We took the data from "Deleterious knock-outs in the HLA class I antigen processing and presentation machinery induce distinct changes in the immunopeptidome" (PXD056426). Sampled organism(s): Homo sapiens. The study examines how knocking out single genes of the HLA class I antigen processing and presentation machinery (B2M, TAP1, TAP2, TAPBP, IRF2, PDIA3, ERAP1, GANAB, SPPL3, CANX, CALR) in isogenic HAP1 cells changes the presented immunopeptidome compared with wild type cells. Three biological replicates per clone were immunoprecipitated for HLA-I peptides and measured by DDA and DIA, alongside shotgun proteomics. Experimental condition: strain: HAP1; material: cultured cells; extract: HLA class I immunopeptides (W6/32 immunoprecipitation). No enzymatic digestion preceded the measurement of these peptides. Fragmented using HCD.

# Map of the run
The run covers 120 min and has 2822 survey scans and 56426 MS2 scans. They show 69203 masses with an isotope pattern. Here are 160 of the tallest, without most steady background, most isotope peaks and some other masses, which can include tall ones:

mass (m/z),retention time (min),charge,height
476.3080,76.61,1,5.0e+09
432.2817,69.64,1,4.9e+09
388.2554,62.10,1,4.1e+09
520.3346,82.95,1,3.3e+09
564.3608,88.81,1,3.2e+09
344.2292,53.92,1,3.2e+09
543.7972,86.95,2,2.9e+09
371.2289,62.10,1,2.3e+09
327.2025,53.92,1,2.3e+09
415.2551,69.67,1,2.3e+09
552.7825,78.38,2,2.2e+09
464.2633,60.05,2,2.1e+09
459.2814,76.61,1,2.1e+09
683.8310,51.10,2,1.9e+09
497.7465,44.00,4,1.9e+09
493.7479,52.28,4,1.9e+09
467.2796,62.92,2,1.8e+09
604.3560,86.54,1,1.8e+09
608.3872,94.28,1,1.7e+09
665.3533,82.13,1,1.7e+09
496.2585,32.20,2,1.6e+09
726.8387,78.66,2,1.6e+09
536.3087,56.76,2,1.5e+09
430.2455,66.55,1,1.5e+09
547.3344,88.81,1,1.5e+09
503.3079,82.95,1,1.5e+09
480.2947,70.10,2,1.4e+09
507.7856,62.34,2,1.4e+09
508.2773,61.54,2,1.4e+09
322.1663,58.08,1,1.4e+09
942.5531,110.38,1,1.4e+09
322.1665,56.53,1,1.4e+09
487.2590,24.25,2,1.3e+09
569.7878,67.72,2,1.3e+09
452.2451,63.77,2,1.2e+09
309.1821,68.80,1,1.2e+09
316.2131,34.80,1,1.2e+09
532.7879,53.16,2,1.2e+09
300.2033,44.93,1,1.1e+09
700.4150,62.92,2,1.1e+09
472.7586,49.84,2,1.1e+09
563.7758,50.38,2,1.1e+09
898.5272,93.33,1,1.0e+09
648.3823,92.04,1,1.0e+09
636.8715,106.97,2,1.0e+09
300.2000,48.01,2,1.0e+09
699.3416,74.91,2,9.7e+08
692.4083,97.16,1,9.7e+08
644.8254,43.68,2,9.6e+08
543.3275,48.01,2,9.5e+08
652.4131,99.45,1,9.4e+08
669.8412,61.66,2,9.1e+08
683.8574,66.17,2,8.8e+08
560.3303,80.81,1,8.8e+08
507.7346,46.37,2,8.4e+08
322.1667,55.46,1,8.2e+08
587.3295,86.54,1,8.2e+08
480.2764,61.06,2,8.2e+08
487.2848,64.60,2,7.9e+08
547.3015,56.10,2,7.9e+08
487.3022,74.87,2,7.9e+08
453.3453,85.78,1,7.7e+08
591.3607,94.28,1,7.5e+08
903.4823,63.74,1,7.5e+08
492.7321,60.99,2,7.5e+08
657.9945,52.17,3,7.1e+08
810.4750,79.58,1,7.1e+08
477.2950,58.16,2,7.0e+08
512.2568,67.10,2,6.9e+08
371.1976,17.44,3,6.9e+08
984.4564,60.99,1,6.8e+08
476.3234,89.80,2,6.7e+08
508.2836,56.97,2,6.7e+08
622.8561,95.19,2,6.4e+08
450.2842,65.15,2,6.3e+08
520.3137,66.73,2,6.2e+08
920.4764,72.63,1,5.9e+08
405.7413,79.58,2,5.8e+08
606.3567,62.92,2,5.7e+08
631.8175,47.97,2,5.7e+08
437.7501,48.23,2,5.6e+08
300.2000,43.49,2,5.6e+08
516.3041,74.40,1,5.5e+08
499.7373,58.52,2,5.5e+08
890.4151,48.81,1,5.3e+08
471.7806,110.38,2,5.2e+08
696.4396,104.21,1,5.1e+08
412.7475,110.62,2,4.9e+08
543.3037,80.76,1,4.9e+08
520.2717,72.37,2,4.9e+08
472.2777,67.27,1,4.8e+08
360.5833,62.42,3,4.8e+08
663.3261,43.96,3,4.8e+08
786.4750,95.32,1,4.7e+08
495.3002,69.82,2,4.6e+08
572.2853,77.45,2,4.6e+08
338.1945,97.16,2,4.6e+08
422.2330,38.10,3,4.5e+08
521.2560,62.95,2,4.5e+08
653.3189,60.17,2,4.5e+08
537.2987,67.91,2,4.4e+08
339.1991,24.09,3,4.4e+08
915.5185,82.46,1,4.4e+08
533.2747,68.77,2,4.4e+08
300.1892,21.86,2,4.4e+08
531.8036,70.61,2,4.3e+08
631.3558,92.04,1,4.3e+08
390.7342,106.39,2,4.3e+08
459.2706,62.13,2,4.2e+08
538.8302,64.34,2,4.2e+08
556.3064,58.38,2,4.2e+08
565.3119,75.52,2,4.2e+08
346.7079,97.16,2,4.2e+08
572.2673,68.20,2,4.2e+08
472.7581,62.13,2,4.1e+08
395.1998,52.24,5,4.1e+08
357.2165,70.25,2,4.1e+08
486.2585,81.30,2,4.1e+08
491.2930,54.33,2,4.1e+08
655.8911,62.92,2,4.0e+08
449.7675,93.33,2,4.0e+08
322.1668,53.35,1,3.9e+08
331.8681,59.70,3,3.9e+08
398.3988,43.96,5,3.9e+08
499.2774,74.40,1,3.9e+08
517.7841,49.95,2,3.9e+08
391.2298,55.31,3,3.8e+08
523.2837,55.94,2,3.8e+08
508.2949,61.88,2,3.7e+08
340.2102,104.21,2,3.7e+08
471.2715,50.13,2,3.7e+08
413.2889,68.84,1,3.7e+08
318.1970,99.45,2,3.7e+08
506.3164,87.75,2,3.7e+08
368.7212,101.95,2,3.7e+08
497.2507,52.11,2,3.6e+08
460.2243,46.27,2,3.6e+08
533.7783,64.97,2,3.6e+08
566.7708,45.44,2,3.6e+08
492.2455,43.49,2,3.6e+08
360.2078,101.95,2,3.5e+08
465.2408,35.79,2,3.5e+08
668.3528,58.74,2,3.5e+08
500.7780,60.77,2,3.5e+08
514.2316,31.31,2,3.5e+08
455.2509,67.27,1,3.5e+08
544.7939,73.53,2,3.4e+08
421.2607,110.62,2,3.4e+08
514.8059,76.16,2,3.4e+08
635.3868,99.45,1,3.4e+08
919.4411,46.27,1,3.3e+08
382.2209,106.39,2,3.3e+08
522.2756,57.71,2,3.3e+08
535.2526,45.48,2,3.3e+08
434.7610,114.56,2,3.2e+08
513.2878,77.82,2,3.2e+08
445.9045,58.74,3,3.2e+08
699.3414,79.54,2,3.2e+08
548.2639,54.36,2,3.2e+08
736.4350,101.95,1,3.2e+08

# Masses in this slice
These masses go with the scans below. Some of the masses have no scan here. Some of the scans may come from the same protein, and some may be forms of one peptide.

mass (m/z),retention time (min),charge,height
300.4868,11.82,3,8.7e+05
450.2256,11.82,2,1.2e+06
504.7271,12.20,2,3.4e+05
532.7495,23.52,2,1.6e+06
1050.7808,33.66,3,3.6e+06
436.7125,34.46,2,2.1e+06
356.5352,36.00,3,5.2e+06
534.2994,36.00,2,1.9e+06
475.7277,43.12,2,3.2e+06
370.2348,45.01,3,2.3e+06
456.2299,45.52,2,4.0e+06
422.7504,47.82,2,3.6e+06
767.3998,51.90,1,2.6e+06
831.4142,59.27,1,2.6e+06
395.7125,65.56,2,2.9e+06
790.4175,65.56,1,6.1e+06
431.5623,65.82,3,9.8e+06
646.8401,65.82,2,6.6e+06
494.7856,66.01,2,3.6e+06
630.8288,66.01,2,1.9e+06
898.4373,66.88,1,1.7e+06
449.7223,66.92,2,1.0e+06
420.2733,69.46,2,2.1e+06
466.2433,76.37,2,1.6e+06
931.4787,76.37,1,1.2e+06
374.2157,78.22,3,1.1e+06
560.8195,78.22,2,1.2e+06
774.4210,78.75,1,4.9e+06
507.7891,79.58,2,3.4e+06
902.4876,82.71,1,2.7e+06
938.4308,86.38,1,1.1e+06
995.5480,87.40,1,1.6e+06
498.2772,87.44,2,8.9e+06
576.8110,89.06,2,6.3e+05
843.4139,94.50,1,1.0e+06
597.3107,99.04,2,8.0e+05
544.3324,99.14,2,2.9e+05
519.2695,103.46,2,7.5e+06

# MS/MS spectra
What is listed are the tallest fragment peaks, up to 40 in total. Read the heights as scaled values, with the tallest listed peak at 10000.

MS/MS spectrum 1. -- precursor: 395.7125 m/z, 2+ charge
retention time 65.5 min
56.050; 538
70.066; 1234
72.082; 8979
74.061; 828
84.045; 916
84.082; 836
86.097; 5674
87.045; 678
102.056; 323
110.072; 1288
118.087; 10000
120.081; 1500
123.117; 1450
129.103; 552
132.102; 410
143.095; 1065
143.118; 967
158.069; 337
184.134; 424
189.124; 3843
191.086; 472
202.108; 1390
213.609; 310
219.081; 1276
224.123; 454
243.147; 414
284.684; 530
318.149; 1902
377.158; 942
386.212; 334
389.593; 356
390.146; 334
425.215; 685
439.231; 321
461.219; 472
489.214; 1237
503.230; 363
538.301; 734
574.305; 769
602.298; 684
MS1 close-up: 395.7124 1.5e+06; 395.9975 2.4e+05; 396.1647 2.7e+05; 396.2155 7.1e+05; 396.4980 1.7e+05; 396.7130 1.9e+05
Ranking:
* M(+15.99)AVGGGLAV: 99%
Peaks accounted for:
mz,ion
118.087,y1 +V
189.124,y2 +A
219.081,b2 +M(+15.99)A
318.149,b3 +V
489.214,b6 +GGG
602.298,b7 +L
425.215,b6-CH4SO
538.301,b7-CH4SO
191.086,a2
461.219,a6
574.305,a7
72.082,immonium V
86.097,immonium L/I

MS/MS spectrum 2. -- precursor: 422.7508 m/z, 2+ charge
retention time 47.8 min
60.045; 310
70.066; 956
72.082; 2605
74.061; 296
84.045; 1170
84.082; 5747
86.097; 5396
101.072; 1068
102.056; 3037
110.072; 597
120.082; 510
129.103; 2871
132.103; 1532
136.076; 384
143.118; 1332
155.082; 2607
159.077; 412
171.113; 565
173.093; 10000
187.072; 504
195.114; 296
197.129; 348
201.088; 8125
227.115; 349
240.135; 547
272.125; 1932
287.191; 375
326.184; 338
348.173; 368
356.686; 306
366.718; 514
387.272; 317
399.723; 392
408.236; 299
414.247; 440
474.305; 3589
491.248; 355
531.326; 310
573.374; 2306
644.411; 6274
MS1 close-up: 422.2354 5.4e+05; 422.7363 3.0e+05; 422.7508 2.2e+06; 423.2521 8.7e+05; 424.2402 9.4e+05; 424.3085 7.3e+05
Ranking:
* AEAVSRVL: 95%
Peaks accounted for:
mz,ion
132.103,y1 +L
387.272,y3 +RV
474.305,y4 +S
573.374,y5 +V
287.191,y5++
644.411,y6 +A
201.088,b2 +AE
272.125,b3 +A
173.093,a2
143.118,internal AV-CO
171.113,internal AV
414.247,internal AVSR
60.045,immonium S
72.082,immonium V
84.045,immonium E-H2O
86.097,immonium L/I
102.056,immonium E

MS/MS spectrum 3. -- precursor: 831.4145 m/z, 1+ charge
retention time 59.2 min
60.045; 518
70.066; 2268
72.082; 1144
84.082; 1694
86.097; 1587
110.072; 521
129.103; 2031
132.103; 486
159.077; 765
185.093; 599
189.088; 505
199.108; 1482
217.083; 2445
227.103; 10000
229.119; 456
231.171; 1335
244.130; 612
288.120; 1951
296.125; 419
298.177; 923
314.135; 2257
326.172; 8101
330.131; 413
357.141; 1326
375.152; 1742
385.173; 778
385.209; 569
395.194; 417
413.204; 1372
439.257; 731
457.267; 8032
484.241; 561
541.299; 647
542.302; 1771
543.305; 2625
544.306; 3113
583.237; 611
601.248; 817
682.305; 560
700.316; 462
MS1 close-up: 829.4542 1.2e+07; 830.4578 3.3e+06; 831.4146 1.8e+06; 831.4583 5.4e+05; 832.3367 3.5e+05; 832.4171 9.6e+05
Ranking:
* SEASPEVL: 99%
Peaks accounted for:
mz,ion
132.103,y1 +L
231.171,y2 +V
457.267,y4 +PE
217.083,b2 +SE
288.120,b3 +A
375.152,b4 +S
601.248,b6 +PE
700.316,b7 +V
439.257,y4-H2O
357.141,b4-H2O
583.237,b6-H2O
682.305,b7-H2O
60.045,a1
189.088,a2
159.077,internal AS
185.093,internal SP
199.108,internal PE-CO
227.103,internal PE
229.119,internal EV
296.125,internal SPE-H2O
314.135,internal SPE
326.172,internal PEV
385.173,internal EASP
413.204,internal SPEV
70.066,immonium P
72.082,immonium V
86.097,immonium L/I

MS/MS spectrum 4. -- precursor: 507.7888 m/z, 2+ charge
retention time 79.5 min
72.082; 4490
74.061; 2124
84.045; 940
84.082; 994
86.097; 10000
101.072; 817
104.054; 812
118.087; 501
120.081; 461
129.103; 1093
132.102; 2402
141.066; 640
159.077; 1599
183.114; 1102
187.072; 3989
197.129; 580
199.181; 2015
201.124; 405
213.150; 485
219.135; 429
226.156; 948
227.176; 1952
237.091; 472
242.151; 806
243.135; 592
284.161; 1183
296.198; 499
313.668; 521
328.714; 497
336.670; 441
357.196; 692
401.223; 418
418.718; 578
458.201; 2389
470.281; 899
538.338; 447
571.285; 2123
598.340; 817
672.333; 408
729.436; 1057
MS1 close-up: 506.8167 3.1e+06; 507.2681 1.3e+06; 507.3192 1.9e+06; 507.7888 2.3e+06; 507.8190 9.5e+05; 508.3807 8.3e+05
Ranking:
* GEVPKMIQL: 90%
Peaks accounted for:
mz,ion
132.102,y1 +L
729.436,y6
187.072,b2 +GE
242.151,y2-H2O
243.135,y2-NH3
159.077,a2
197.129,internal VP
226.156,internal PK
357.196,internal PKM
470.281,internal PKMI
598.340,internal PKMIQ
72.082,immonium V
84.045,immonium E-H2O
84.082,immonium K-NH3
86.097,immonium L/I
101.072,immonium Q
104.054,immonium M

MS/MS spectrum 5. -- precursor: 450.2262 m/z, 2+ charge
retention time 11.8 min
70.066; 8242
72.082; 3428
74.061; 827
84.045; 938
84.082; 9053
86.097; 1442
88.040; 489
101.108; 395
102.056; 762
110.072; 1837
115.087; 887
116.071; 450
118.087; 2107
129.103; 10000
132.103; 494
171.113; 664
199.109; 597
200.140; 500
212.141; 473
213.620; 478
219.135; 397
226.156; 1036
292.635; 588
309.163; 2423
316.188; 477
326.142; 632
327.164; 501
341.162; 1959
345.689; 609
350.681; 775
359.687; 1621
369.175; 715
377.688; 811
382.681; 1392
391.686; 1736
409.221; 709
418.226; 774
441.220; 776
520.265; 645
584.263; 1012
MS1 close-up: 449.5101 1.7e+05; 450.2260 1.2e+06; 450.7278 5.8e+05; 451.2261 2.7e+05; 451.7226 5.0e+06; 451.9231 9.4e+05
Ranking:
* KM(+15.99)HGGGPTV: 90%
Peaks accounted for:
mz,ion
118.087,y1 +V
219.135,y2 +T
316.188,y3 +P
584.263,b6
292.635,b6++
341.162,b7++ +P
391.686,b8++ +T
212.141,b2-CH4SO
520.265,b6-CH4SO
382.681,b8-H2O++
101.108,a1
418.226,parent-CH4SO++
441.220,parent-H2O++
70.066,immonium P
72.082,immonium V
74.061,immonium T
84.082,immonium K-NH3
110.072,immonium H

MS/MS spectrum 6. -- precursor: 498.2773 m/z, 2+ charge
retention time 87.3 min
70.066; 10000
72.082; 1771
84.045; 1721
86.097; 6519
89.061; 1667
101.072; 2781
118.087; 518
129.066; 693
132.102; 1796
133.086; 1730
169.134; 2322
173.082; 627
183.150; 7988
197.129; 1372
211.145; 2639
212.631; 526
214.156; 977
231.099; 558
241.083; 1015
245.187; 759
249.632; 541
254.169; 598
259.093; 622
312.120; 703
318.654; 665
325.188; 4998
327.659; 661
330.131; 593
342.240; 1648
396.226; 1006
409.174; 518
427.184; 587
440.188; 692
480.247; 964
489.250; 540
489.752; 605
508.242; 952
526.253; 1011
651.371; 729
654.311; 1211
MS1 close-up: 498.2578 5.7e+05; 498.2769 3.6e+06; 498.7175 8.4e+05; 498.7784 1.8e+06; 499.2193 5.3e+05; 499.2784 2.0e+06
Ranking:
* EEAPVQPIL: 99%
Peaks accounted for:
mz,ion
132.102,y1 +L
245.187,y2 +I
342.240,y3 +P
259.093,b2 +EE
330.131,b3 +A
427.184,b4 +P
526.253,b5 +V
654.311,b6 +Q
241.083,b2-H2O
312.120,b3-H2O
409.174,b4-H2O
508.242,b5-H2O
231.099,a2
169.134,internal PV-CO
183.150,internal PI-CO
197.129,internal PV
211.145,internal PI
325.188,internal PVQ
396.226,internal APVQ
70.066,immonium P
72.082,immonium V
84.045,immonium E-H2O
86.097,immonium L/I
101.072,immonium Q

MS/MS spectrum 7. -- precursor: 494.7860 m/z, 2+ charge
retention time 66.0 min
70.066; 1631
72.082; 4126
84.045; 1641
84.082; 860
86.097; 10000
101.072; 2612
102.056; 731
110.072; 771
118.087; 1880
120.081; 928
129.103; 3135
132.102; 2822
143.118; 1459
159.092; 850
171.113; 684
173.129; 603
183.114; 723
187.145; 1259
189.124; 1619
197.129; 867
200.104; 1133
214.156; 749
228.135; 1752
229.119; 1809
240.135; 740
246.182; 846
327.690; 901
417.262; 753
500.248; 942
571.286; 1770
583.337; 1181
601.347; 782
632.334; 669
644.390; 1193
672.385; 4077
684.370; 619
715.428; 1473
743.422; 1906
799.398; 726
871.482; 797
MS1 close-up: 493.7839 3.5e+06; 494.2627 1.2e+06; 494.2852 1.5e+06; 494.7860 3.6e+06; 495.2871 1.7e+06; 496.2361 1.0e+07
Ranking:
* RLFPSAAQV: 98%
Peaks accounted for:
mz,ion
118.087,y1 +V
417.262,b3 +RLF
601.347,b5 +PS
672.385,b6 +A
743.422,b7 +A
871.482,b8 +Q
228.135,y2-H2O
229.119,y2-NH3
583.337,b5-H2O
327.690,b6-H2O++
644.390,a6
715.428,a7
200.104,internal AQ
70.066,immonium P
72.082,immonium V
84.045,immonium Q-NH3
86.097,immonium L/I
101.072,immonium Q
120.081,immonium F

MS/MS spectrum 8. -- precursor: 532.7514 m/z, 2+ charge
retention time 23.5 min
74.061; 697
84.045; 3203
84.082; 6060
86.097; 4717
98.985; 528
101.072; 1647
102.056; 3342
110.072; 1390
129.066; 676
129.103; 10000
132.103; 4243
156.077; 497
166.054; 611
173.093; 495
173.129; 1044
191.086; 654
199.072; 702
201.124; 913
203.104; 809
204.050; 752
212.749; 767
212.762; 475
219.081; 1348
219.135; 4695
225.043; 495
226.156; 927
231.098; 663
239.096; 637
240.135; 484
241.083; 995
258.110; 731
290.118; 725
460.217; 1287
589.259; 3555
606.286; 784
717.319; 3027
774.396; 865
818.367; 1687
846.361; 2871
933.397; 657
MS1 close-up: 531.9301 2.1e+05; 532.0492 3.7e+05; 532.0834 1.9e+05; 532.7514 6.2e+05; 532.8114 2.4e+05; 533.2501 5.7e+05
Ranking:
* RESSEQESL: 99%
Peaks accounted for:
mz,ion
132.103,y1 +L
219.135,y2 +S
460.217,b4
589.259,b5 +E
717.319,b6 +Q
846.361,b7 +E
933.397,b8 +S
201.124,y2-H2O
818.367,a7
84.045,immonium E-H2O
86.097,immonium L/I
101.072,immonium Q
102.056,immonium E

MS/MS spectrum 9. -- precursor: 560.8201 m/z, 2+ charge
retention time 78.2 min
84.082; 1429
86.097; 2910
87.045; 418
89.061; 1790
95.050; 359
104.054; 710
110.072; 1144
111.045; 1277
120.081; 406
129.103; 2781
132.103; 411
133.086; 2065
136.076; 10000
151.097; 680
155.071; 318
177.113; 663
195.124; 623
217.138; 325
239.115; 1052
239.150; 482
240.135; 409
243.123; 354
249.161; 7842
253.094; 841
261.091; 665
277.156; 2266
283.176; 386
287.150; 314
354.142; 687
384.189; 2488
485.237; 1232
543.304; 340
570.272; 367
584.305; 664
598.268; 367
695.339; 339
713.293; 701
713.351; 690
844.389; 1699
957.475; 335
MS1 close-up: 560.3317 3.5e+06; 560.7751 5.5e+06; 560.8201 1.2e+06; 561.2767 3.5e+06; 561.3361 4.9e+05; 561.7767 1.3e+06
Ranking:
* KLFDLDEKL: 60%
Peaks accounted for:
mz,ion
132.103,y1 +L
84.082,immonium K-NH3
86.097,immonium L/I
120.081,immonium F
Likely co-fragmented peptide: YLMEVTHDL, charge 2, m/z 560.77; its peaks: b2 277.156, y3 384.189, y4 485.237, y5 584.305, y6 713.351, y7 844.389, y8 957.475

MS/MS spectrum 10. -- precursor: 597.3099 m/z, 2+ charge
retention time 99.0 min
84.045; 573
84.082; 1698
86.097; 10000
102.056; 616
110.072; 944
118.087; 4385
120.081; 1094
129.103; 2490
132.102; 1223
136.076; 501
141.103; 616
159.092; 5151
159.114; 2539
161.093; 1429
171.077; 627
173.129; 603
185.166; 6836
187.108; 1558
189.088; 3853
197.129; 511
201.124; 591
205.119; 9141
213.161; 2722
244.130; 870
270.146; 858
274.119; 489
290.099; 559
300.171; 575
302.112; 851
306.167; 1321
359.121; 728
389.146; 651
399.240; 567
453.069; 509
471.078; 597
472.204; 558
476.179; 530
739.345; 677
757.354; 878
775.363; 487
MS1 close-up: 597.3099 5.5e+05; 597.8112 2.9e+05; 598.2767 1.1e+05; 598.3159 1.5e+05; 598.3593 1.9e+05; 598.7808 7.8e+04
Ranking:
* VLWSDSSITSV: 95%
Peaks accounted for:
mz,ion
118.087,y1 +V
205.119,y2 +S
306.167,y3 +T
213.161,b2 +VL
399.240,b3 +W
775.363,b7
187.108,y2-H2O
757.354,b7-H2O
185.166,a2
161.093,internal TS-CO
171.077,internal TS-H2O
173.129,internal SI-CO
189.088,internal TS
201.124,internal SI
274.119,internal WS
290.099,internal SDS
300.171,internal LW
389.146,internal WSD
476.179,internal WSDS
86.097,immonium L/I
159.092,immonium W

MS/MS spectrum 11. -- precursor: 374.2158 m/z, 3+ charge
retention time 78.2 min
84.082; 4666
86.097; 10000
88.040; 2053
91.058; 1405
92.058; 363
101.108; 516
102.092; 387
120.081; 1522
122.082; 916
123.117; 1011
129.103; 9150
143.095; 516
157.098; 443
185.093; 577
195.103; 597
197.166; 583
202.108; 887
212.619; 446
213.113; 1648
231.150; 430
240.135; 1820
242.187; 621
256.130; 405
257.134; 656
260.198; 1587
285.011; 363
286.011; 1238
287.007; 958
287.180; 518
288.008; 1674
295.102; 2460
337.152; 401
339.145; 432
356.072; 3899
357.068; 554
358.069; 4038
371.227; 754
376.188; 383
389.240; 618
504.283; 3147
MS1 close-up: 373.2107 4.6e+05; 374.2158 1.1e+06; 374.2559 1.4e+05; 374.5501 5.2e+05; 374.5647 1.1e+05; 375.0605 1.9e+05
Ranking:
* KLFDLDEKL: 98%
Peaks accounted for:
mz,ion
260.198,y2 +KL
389.240,y3 +E
242.187,b2 +KL
504.283,b4 +FD
371.227,y3-H2O
101.108,a1
376.188,internal LFD
84.082,immonium K-NH3
86.097,immonium L/I
88.040,immonium D
120.081,immonium F

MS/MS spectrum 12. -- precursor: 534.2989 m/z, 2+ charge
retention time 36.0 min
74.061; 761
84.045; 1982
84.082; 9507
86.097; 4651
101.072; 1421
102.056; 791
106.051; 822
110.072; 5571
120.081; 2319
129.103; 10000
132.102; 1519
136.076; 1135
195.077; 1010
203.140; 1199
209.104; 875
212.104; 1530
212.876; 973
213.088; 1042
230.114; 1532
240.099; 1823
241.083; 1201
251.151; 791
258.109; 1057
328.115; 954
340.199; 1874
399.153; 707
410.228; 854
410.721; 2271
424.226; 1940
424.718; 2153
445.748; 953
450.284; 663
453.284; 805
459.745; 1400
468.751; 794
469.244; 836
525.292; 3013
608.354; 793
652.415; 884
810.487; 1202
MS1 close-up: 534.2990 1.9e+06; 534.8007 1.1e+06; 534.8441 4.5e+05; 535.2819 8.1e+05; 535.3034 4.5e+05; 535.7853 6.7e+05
Ranking:
* QESAAKLHAL: 99%
Peaks accounted for:
mz,ion
132.102,y1 +L
203.140,y2 +A
340.199,y3 +H
453.284,y4 +L
652.415,y6 +AK
810.487,y8 +SA
258.109,b2 +QE
468.751,b9++
240.099,b2-H2O
241.083,b2-NH3
328.115,b3-NH3
399.153,b4-NH3
424.226,b8-H2O++
424.718,b8-NH3++
459.745,b9-H2O++
101.072,a1
230.114,a2
525.292,parent-H2O++
209.104,internal HA
251.151,internal LH
450.284,internal AKLH
84.045,immonium E-H2O
84.082,immonium K-NH3
86.097,immonium L/I
102.056,immonium E
110.072,immonium H

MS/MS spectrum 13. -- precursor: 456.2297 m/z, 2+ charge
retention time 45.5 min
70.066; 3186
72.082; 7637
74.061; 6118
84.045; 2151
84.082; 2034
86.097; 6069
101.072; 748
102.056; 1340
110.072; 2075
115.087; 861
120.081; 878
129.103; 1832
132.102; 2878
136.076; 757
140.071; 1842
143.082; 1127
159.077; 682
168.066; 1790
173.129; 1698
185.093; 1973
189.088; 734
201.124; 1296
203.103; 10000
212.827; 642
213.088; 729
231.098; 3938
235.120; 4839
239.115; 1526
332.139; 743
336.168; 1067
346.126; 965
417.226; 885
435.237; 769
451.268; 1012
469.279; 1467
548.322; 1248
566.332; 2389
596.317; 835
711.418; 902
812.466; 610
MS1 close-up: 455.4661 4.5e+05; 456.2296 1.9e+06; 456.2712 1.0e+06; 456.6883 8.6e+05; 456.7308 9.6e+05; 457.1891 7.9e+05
Ranking:
* TEDPHTVL: 98%
Peaks accounted for:
mz,ion
132.102,y1 +L
469.279,y4 +HTV
566.332,y5 +P
231.098,b2 +TE
346.126,b3 +D
451.268,y4-H2O
548.322,y5-H2O
213.088,b2-H2O
332.139,b6-H2O++
74.061,a1
203.103,a2
173.129,internal TV-CO
201.124,internal TV
235.120,internal PH
239.115,internal HT
336.168,internal PHT
435.237,internal PHTV
70.066,immonium P
72.082,immonium V
84.045,immonium E-H2O
86.097,immonium L/I
102.056,immonium E
110.072,immonium H

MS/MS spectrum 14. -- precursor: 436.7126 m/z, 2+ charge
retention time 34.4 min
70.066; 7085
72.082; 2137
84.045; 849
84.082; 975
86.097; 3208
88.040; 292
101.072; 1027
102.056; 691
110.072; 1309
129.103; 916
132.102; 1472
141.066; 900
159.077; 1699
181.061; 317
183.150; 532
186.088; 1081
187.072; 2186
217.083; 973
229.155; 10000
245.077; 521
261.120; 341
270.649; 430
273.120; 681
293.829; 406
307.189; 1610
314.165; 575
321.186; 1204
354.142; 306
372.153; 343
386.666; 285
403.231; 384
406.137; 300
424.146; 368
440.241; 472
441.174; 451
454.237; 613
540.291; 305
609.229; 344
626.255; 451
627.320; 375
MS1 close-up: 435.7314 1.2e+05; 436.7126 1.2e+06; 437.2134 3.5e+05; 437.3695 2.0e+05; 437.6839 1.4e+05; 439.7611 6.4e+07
Ranking:
* GEGQSGQPL: 99%
Peaks accounted for:
mz,ion
132.102,y1 +L
229.155,y2 +P
187.072,b2 +GE
372.153,b4 +GQ
354.142,b4-H2O
441.174,b5-H2O
626.255,b7-H2O
159.077,a2
186.088,internal GQ
273.120,internal GQS
70.066,immonium P
84.045,immonium E-H2O
86.097,immonium L/I
101.072,immonium Q
102.056,immonium E

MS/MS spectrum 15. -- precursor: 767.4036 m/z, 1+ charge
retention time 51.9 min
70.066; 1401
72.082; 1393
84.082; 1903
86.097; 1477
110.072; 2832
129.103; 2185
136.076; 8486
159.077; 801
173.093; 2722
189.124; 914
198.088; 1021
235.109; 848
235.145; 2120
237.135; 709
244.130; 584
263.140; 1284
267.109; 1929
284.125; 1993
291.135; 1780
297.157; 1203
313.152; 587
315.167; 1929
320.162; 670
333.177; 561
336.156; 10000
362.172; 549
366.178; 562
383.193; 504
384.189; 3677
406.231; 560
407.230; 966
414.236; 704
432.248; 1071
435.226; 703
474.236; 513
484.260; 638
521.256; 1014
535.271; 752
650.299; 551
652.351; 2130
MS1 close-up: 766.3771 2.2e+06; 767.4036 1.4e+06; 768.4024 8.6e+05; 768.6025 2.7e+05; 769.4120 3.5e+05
Ranking:
* TAYVGSAV: 90%
Peaks accounted for:
mz,ion
189.124,y2 +AV
333.177,y4 +GS
432.248,y5 +V
173.093,b2 +TA
336.156,b3 +Y
435.226,b4 +V
315.167,y4-H2O
414.236,y5-H2O
474.236,b5-H2O
407.230,a4
159.077,internal SA
235.109,internal AY
235.145,internal YV-CO
244.130,internal VGS
263.140,internal YV
320.162,internal YVG
72.082,immonium V
136.076,immonium Y

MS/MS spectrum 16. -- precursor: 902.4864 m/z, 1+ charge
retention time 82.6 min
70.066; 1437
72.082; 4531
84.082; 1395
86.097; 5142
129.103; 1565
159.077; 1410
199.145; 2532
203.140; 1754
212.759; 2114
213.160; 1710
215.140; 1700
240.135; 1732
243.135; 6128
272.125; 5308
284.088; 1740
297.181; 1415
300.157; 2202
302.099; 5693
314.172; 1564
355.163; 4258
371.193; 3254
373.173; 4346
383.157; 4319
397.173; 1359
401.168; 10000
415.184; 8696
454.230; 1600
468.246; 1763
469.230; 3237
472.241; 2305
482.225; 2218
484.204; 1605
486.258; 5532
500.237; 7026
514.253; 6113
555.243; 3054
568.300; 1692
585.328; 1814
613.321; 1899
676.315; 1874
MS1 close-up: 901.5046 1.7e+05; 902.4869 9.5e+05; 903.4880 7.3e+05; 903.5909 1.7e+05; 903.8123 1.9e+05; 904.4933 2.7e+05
Ranking:
* IEGDVVSAL: 75%
* LGEDVVGTL: 20%
The fragments do not clearly separate these candidates.
Fragments explained for the leading candidate:
mz,ion
203.140,y2 +AL
243.135,b2 +IE
300.157,b3 +G
415.184,b4 +D
514.253,b5 +V
613.321,b6 +V
585.328,y6-H2O
397.173,b4-H2O
215.140,a2
486.258,a5
272.125,internal GDV
284.088,internal EGD-H2O
302.099,internal EGD
314.172,internal DVV
371.193,internal GDVV
401.168,internal EGDV
72.082,immonium V
86.097,immonium L/I

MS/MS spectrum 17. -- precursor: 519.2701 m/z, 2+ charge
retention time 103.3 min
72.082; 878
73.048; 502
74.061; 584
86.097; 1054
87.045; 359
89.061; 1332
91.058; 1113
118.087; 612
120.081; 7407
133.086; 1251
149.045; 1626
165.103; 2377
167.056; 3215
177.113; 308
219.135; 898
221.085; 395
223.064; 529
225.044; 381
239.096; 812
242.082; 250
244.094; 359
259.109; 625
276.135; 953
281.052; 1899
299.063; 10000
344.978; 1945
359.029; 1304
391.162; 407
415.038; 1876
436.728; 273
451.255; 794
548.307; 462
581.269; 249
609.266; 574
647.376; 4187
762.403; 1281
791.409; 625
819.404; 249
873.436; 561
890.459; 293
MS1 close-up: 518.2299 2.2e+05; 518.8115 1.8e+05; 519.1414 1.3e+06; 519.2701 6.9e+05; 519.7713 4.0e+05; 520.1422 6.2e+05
Ranking: unassigned

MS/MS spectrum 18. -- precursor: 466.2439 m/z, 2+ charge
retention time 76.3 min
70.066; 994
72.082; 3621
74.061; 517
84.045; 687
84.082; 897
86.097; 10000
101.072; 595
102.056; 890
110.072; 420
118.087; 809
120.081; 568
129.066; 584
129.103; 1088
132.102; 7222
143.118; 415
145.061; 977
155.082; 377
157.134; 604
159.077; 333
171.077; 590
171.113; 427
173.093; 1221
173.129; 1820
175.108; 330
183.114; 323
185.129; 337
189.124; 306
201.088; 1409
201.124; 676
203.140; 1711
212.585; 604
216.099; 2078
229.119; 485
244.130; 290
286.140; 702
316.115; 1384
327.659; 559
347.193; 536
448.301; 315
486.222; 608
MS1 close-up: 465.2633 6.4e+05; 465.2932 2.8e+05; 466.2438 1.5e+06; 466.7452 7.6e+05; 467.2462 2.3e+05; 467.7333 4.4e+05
Ranking:
* AEDLGVSGAL: 99%
Peaks accounted for:
mz,ion
132.102,y1 +L
203.140,y2 +A
347.193,y4 +SG
201.088,b2 +AE
316.115,b3 +D
486.222,b5 +LG
185.129,y2-H2O
173.093,a2
101.072,internal GA-CO
129.066,internal GA
143.118,internal LG-CO
145.061,internal SG
171.113,internal LG
201.124,internal DL-CO
216.099,internal SGA
229.119,internal DL
244.130,internal GVS
286.140,internal DLG
72.082,immonium V
84.045,immonium E-H2O
86.097,immonium L/I
102.056,immonium E

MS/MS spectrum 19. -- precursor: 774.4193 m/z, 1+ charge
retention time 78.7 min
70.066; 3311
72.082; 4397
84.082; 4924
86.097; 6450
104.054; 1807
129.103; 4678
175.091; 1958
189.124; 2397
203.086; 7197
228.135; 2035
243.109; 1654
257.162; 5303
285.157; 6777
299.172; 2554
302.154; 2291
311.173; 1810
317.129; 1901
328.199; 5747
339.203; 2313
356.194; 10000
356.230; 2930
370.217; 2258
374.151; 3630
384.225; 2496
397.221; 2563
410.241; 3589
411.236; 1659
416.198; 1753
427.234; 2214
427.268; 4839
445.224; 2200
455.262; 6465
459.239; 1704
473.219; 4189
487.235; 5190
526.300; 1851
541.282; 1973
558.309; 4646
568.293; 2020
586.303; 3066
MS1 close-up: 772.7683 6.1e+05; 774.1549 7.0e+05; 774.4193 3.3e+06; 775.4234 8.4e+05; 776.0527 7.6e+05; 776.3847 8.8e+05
Against scan 1, the neutral mass is about 16.00 Da lighter. The peaks in common include that scan's y2. Shifted by that mass: that scan's b2 to 203.086, b3 to 302.154, b6 to 473.219, b7 to 586.303.
Ranking:
* MAVGGGLAV: 98%
Peaks accounted for:
mz,ion
189.124,y2 +AV
203.086,b2 +MA
302.154,b3 +V
416.198,b5 +GG
473.219,b6 +G
586.303,b7 +L
568.293,b7-H2O
175.091,a2
445.224,a6
558.309,a7
228.135,internal AVG
285.157,internal AVGG
299.172,internal GGLA
72.082,immonium V
86.097,immonium L/I
104.054,immonium M

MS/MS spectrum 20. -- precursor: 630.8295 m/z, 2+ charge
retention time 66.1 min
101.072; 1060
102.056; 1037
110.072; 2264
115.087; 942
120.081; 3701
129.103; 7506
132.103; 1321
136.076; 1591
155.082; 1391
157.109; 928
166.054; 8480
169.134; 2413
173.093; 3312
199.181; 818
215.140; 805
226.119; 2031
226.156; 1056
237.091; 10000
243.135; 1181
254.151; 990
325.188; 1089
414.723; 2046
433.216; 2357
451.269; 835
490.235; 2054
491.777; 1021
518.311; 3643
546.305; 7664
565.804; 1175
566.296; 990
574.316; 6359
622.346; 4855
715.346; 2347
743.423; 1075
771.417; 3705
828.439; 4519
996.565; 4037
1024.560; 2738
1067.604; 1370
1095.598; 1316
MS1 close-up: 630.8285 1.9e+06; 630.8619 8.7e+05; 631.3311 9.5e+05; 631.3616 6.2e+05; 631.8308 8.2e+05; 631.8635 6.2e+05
Ranking:
* REFLPQGPVAM(+15.99): 60%
* RELFPQGPVAM(+15.99): 35%
Two adjacent residues could be the other way round.
Fragments explained for the leading candidate:
mz,ion
166.054,y1 +M(+15.99)
237.091,y2 +A
490.235,y5 +GPV
715.346,y7 +PQ
546.305,b4
771.417,b6 +PQ
828.439,b7 +G
414.723,b7++
1024.560,b9 +PV
1095.598,b10 +A
173.093,y2-CH4SO
518.311,a4
743.423,a6
996.565,a9
1067.604,a10
155.082,internal GP
226.119,internal PQ
254.151,internal GPV
325.188,internal GPVA
101.072,immonium Q
102.056,immonium E
120.081,immonium F

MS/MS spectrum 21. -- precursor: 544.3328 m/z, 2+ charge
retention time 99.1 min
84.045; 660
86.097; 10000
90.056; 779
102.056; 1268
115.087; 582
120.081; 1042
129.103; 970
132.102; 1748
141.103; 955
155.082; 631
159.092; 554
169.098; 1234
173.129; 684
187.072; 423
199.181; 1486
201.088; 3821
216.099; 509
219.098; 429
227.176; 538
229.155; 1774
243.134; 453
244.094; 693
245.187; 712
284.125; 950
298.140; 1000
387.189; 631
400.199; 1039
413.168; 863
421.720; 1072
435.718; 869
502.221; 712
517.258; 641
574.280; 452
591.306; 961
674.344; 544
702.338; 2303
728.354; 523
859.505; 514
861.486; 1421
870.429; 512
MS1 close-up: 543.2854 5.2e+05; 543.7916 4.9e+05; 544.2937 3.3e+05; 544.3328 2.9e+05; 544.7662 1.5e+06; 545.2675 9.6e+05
Ranking:
* ILFSIREPI: 30%
* LLETVRFPL: 15%
The fragments do not clearly separate these candidates.
Fragments explained for the leading candidate:
mz,ion
132.102,y1 +I
229.155,y2 +P
861.486,y7
227.176,b2 +IL
859.505,b7
199.181,a2
84.045,immonium E-H2O
86.097,immonium L/I
102.056,immonium E
120.081,immonium F

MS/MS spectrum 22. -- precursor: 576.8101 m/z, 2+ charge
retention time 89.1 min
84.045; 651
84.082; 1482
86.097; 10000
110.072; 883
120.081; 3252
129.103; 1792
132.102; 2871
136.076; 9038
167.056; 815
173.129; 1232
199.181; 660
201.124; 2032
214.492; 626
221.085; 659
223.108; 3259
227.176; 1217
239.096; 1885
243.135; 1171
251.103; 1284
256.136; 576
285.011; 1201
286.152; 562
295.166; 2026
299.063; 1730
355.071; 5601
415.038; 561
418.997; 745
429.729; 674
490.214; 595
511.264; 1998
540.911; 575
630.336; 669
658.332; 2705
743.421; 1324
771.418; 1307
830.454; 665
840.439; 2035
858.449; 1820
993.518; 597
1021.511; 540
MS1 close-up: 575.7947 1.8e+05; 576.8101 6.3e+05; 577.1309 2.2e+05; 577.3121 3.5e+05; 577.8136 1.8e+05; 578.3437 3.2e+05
Ranking:
* REPQFISYL: 95%
Peaks accounted for:
mz,ion
132.102,y1 +L
295.166,y2 +Y
286.152,b2 +RE
511.264,b4 +PQ
256.136,b4++
658.332,b5 +F
771.418,b6 +I
858.449,b7 +S
429.729,b7++
1021.511,b8 +Y
840.439,b7-H2O
630.336,a5
743.421,a6
830.454,a7
993.518,a8
173.129,internal IS-CO
201.124,internal IS
223.108,internal SY-CO
251.103,internal SY
84.045,immonium E-H2O
86.097,immonium L/I
120.081,immonium F
136.076,immonium Y

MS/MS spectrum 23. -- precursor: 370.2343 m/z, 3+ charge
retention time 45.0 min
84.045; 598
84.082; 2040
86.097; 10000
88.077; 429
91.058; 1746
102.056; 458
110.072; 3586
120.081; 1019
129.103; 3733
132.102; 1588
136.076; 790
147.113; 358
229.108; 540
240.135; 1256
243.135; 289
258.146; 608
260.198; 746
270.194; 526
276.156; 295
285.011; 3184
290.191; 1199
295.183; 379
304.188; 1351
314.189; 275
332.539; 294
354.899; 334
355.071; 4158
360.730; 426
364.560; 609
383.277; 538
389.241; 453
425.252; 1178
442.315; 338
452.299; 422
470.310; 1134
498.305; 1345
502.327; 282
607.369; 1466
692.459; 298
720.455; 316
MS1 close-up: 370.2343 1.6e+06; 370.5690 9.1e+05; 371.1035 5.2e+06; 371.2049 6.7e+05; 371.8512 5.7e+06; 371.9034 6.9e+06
Ranking:
* RLLSHIEKL: 99%
Peaks accounted for:
mz,ion
132.102,y1 +L
260.198,y2 +K
389.241,y3 +E
502.327,y4 +I
270.194,b2 +RL
383.277,b3 +L
470.310,b4 +S
607.369,b5 +H
304.188,b5++
720.455,b6 +I
360.730,b6++
425.252,b7++ +E
452.299,b4-H2O
295.183,b5-H2O++
442.315,a4
692.459,a6
364.560,parent-NH3+++
240.135,internal EK-H2O
243.135,internal IE
258.146,internal EK
84.045,immonium E-H2O
84.082,immonium K-NH3
86.097,immonium L/I
102.056,immonium E
110.072,immonium H

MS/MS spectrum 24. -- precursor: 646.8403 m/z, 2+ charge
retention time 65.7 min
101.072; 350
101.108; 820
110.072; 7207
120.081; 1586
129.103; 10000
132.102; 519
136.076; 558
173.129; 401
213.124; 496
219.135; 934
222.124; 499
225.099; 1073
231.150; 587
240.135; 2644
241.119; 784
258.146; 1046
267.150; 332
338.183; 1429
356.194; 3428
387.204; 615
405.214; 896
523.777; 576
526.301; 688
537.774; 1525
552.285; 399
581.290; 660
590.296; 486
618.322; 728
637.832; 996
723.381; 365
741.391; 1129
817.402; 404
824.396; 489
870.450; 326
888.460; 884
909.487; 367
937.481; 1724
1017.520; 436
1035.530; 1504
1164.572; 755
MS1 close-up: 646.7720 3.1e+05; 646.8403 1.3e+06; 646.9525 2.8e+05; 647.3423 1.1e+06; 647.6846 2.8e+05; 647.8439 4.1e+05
Ranking:
* KEFFSQGIHSL: 99%
Peaks accounted for:
mz,ion
132.102,y1 +L
219.135,y2 +S
356.194,y3 +H
526.301,y5 +GI
741.391,y7 +SQ
888.460,y8 +F
1035.530,y9 +F
1164.572,y10 +E
258.146,b2 +KE
405.214,b3 +F
552.285,b4 +F
824.396,b7 +SQG
937.481,b8 +I
537.774,b9++ +H
581.290,b10++ +S
338.183,y3-H2O
723.381,y7-H2O
870.450,y8-H2O
1017.520,y9-H2O
240.135,b2-H2O
241.119,b2-NH3
387.204,b3-H2O
101.108,a1
909.487,a8
637.832,parent-H2O++
225.099,internal HS
101.072,immonium Q
110.072,immonium H
120.081,immonium F

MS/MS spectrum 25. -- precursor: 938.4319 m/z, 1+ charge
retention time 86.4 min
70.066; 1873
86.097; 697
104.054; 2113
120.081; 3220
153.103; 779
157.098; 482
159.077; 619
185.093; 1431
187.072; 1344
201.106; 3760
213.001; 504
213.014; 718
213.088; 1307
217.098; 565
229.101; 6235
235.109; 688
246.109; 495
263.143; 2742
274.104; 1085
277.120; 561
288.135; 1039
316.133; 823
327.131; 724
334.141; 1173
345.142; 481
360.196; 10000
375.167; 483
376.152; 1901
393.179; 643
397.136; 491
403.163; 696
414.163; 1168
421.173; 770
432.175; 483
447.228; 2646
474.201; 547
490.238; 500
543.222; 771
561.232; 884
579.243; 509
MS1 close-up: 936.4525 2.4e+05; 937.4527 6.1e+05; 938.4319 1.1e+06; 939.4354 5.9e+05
Ranking:
* GEFSASPML: 99%
Peaks accounted for:
mz,ion
263.143,y2 +ML
360.196,y3 +P
447.228,y4 +S
187.072,b2 +GE
334.141,b3 +F
421.173,b4 +S
579.243,b6 +AS
403.163,b4-H2O
474.201,b5-H2O
561.232,b6-H2O
159.077,a2
393.179,a4
157.098,internal SP-CO
185.093,internal SP
201.106,internal PM-CO
217.098,internal FS-H2O
229.101,internal PM
235.109,internal FS
246.109,internal SAS
277.120,internal EF
316.133,internal SPM
70.066,immonium P
86.097,immonium L/I
104.054,immonium M
120.081,immonium F

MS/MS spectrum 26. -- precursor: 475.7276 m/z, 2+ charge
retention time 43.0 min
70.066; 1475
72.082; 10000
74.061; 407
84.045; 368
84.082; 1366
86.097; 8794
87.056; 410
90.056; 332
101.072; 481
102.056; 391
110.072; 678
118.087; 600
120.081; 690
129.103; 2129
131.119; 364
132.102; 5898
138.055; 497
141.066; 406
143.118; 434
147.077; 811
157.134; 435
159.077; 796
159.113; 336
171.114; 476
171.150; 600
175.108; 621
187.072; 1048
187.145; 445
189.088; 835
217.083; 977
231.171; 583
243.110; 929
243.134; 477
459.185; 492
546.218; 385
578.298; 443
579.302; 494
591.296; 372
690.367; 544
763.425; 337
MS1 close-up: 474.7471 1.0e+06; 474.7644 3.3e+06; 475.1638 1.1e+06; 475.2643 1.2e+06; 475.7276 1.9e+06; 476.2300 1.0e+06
Ranking:
* SENQSSSVL: 98%
Peaks accounted for:
mz,ion
132.102,y1 +L
231.171,y2 +V
217.083,b2 +SE
459.185,b4 +NQ
546.218,b5 +S
189.088,a2
243.110,internal NQ
72.082,immonium V
84.045,immonium E-H2O
86.097,immonium L/I
87.056,immonium N
101.072,immonium Q
102.056,immonium E

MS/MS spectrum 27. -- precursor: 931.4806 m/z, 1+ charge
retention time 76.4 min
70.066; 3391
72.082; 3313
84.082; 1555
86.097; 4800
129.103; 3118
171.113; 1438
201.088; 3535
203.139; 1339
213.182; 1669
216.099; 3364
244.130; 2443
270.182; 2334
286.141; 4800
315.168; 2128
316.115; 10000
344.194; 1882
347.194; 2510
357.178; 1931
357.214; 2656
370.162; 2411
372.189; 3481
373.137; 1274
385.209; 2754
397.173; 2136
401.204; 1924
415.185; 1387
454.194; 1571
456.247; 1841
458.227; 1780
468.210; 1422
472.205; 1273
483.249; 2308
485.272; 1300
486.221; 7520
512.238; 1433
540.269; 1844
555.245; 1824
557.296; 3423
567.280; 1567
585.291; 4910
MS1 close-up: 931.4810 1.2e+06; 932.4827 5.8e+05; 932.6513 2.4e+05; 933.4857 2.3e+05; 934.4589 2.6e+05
Same neutral mass as scan 18, at another charge and at about the same time. Recurring here: scan 18's b2, b3, b5, y2 and y4.
Ranking:
* AEDLGVSGAL: 99%
Peaks accounted for:
mz,ion
203.139,y2 +AL
347.194,y4 +SG
201.088,b2 +AE
316.115,b3 +D
486.221,b5 +LG
585.291,b6 +V
485.272,y6-H2O
468.210,b5-H2O
567.280,b6-H2O
458.227,a5
557.296,a6
216.099,internal SGA
244.130,internal GVS
270.182,internal LGV
286.141,internal DLG
315.168,internal VSGA
357.214,internal LGVS
385.209,internal DLGV
415.185,internal EDLG
72.082,immonium V
86.097,immonium L/I

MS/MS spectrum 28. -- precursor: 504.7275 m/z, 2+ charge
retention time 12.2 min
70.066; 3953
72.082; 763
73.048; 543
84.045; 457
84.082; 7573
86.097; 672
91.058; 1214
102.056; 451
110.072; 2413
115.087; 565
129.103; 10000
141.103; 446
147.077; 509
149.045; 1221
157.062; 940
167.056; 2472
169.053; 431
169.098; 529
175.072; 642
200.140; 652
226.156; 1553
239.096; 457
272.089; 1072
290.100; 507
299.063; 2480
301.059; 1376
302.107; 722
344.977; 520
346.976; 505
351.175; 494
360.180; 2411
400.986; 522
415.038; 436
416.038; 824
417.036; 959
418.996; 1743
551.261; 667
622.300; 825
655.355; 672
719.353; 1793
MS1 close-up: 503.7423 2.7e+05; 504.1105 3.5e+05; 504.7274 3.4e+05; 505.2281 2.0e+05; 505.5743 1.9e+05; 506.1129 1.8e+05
Ranking:
* SSDPATRQM(+15.99): 99%
Peaks accounted for:
mz,ion
551.261,y4
622.300,y5 +A
719.353,y6 +P
360.180,y6++
175.072,b2 +SS
290.100,b3 +D
102.056,y1-CH4SO
655.355,y6-CH4SO
351.175,y6-H2O++
157.062,b2-H2O
272.089,b3-H2O
147.077,a2
70.066,immonium P
84.045,immonium Q-NH3

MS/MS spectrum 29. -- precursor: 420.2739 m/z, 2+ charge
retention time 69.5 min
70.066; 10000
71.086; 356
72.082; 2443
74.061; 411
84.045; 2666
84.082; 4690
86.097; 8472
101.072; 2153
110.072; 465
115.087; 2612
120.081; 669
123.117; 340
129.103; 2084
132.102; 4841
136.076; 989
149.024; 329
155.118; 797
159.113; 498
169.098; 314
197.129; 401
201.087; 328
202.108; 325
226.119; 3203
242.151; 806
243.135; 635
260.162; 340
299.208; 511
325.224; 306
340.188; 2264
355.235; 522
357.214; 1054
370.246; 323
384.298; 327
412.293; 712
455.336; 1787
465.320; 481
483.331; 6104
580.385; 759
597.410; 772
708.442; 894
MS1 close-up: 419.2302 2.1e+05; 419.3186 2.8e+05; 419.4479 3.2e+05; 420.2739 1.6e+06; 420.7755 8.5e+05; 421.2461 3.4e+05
Ranking:
* KLGLAPQI: 45%
* KLGIAPQI: 45%
Leucine and isoleucine cannot be told apart here.
Fragments explained for the leading candidate:
mz,ion
132.102,y1 +I
260.162,y2 +Q
357.214,y3 +P
299.208,b3 +KLG
412.293,b4 +L
483.331,b5 +A
580.385,b6 +P
708.442,b7 +Q
242.151,y2-H2O
243.135,y2-NH3
340.188,y3-NH3
465.320,b5-H2O
384.298,a4
455.336,a5
169.098,internal AP
226.119,internal PQ
355.235,internal LGLA
70.066,immonium P
84.045,immonium Q-NH3
84.082,immonium K-NH3
86.097,immonium L/I
101.072,immonium Q

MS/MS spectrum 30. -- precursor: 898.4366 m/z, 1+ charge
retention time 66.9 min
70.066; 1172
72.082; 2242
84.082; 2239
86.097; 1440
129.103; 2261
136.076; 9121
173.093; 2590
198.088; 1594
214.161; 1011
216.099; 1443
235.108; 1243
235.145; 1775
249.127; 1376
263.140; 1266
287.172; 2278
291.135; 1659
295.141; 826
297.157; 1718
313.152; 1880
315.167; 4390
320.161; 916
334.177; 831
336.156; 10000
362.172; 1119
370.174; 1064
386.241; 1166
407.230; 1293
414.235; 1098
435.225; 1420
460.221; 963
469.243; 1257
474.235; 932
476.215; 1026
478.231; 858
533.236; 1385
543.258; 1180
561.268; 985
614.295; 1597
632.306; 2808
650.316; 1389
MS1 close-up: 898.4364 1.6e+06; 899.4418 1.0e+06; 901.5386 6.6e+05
Against scan 15, the neutral mass is about 131.03 Da heavier. The peaks in common include scan 15's b2, b3 and b4. Moved by the same mass: that scan's y2 to 320.161 (y3 here).
Ranking:
* TAYVGSAVM: 99%
Peaks accounted for:
mz,ion
249.127,y2 +VM
320.161,y3 +A
173.093,b2 +TA
336.156,b3 +Y
435.225,b4 +V
650.316,b7 +GSA
474.235,b5-H2O
561.268,b6-H2O
632.306,b7-H2O
407.230,a4
198.088,internal GSA-H2O
216.099,internal GSA
235.108,internal AY
235.145,internal YV-CO
263.140,internal YV
315.167,internal VGSA
334.177,internal AYV
72.082,immonium V
136.076,immonium Y

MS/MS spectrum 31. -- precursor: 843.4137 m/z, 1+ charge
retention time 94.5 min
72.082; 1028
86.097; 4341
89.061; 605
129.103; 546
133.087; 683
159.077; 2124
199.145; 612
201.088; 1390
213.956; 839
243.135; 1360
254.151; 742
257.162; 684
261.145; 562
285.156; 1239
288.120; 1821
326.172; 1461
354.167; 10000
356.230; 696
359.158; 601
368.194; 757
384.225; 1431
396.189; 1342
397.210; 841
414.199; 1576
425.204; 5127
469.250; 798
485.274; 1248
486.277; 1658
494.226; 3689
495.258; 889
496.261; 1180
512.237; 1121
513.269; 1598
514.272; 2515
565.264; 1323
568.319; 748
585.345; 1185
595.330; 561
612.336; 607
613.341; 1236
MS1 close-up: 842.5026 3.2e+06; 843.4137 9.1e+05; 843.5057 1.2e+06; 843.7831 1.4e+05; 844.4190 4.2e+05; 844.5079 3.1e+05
Ranking:
* (-17.03)-QELASAEL: 99%
Peaks accounted for:
mz,ion
261.145,y2 +EL
354.167,b3 +(-17.03)-QEL
425.204,b4 +A
512.237,b5 +S
243.135,y2-H2O
494.226,b5-H2O
565.264,b6-H2O
326.172,a3
397.210,a4
159.077,internal AS
201.088,internal AE
288.120,internal SAE
359.158,internal ASAE
86.097,immonium L/I

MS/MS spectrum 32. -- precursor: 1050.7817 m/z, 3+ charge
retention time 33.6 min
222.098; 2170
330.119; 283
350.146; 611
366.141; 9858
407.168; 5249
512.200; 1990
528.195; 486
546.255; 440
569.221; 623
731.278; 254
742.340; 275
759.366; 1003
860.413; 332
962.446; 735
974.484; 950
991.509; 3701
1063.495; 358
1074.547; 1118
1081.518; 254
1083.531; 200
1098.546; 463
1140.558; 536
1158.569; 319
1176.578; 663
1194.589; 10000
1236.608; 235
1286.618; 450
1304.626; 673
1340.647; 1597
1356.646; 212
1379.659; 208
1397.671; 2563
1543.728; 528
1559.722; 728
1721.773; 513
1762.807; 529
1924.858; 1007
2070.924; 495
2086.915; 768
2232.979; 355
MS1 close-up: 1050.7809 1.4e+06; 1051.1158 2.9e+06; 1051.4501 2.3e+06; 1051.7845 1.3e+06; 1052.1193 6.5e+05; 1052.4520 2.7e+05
Ranking: unassigned

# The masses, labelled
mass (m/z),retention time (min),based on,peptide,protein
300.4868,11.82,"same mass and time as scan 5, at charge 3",KM(+15.99)HGGGPTV,MTHFD1
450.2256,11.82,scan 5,KM(+15.99)HGGGPTV,MTHFD1
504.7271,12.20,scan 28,SSDPATRQM(+15.99),DNA2
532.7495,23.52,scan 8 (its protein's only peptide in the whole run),RESSEQESL,GIN1 (rests on one peptide)
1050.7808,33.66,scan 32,not assigned,-
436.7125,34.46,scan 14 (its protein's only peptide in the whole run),GEGQSGQPL,TRIM8 (rests on one peptide)
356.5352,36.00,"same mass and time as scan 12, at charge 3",QESAAKLHAL,HAUS7
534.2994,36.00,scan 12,QESAAKLHAL,HAUS7
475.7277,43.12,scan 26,SENQSSSVL,CRYBG3
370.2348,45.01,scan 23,RLLSHIEKL,DZIP1
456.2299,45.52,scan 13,TEDPHTVL,E4F1
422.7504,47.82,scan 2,AEAVSRVL,ATOX1
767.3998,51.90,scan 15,TAYVGSAV,PLEKHB2
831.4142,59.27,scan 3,SEASPEVL,LTN1
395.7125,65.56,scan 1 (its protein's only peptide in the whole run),M(+15.99)AVGGGLAV,IFI6 (rests on one peptide)
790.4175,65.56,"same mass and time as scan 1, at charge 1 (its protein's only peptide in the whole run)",M(+15.99)AVGGGLAV,IFI6 (rests on one peptide)
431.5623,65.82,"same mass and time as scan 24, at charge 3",KEFFSQGIHSL,LTN1
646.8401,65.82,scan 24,KEFFSQGIHSL,LTN1
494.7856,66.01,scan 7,RLFPSAAQV,STEAP3
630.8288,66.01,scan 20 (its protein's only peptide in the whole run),REFLPQGPVAM(+15.99) (uncertain),"AUH, if the peptide is right (rests on one peptide)"
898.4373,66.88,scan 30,TAYVGSAVM,PLEKHB2
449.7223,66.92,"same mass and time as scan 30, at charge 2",TAYVGSAVM,PLEKHB2
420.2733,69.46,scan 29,KLGLAPQI (I or L uncertain),IQGAP2 (or a close relative)
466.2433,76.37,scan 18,AEDLGVSGAL,MTHFD1
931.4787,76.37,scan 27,AEDLGVSGAL,MTHFD1
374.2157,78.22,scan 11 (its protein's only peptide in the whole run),KLFDLDEKL,SAAL1 (rests on one peptide)
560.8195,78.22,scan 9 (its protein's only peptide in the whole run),KLFDLDEKL (uncertain),"SAAL1, if the peptide is right (rests on one peptide)"
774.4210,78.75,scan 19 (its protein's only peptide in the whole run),MAVGGGLAV,IFI6 (rests on one peptide)
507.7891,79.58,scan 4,GEVPKMIQL,DZIP1
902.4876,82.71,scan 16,IEGDVVSAL (uncertain),"LIMS1 (or a close relative), if the peptide is right"
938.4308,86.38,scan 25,GEFSASPML,SRRM2
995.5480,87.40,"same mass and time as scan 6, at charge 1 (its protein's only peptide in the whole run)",EEAPVQPIL,NSD3 (rests on one peptide)
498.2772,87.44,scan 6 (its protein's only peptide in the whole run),EEAPVQPIL,NSD3 (rests on one peptide)
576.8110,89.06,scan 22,REPQFISYL,DNA2
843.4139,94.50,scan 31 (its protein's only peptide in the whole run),(-17.03)-QELASAEL,ZNF512 (rests on one peptide)
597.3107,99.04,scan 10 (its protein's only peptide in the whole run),VLWSDSSITSV,ZCCHC14 (rests on one peptide)
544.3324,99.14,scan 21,ILFSIREPI (only a guess),-
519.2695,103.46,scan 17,not assigned,-

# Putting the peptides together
- Scans 3 and 24: 2 peptides of E3 ubiquitin-protein ligase listerin (LTN1, O94822). These scans cover residues 1211-1218 and 1308-1318 of its 1766 residues.
- Scans 4 and 23: 2 peptides of Cilium assembly protein DZIP1 (DZIP1, Q86YF9). These scans cover residues 391-399 and 628-636 of its 867 residues.
- Scans 5, 18 and 27: 2 peptides of C-1-tetrahydrofolate synthase, cytoplasmic (MTHFD1, P11586). These scans cover residues 602-611 and 705-713 of its 935 residues.
- Scans 15 and 30: 2 peptides of Pleckstrin homology domain-containing family B member 2 (PLEKHB2, Q96CS7). These scans cover residues 111-119 of its 222 residues.
- Scans 22 and 28: 2 peptides of DNA replication ATP-dependent helicase/nuclease DNA2 (DNA2, P51530). These scans cover residues 148-156 and 599-607 of its 1060 residues.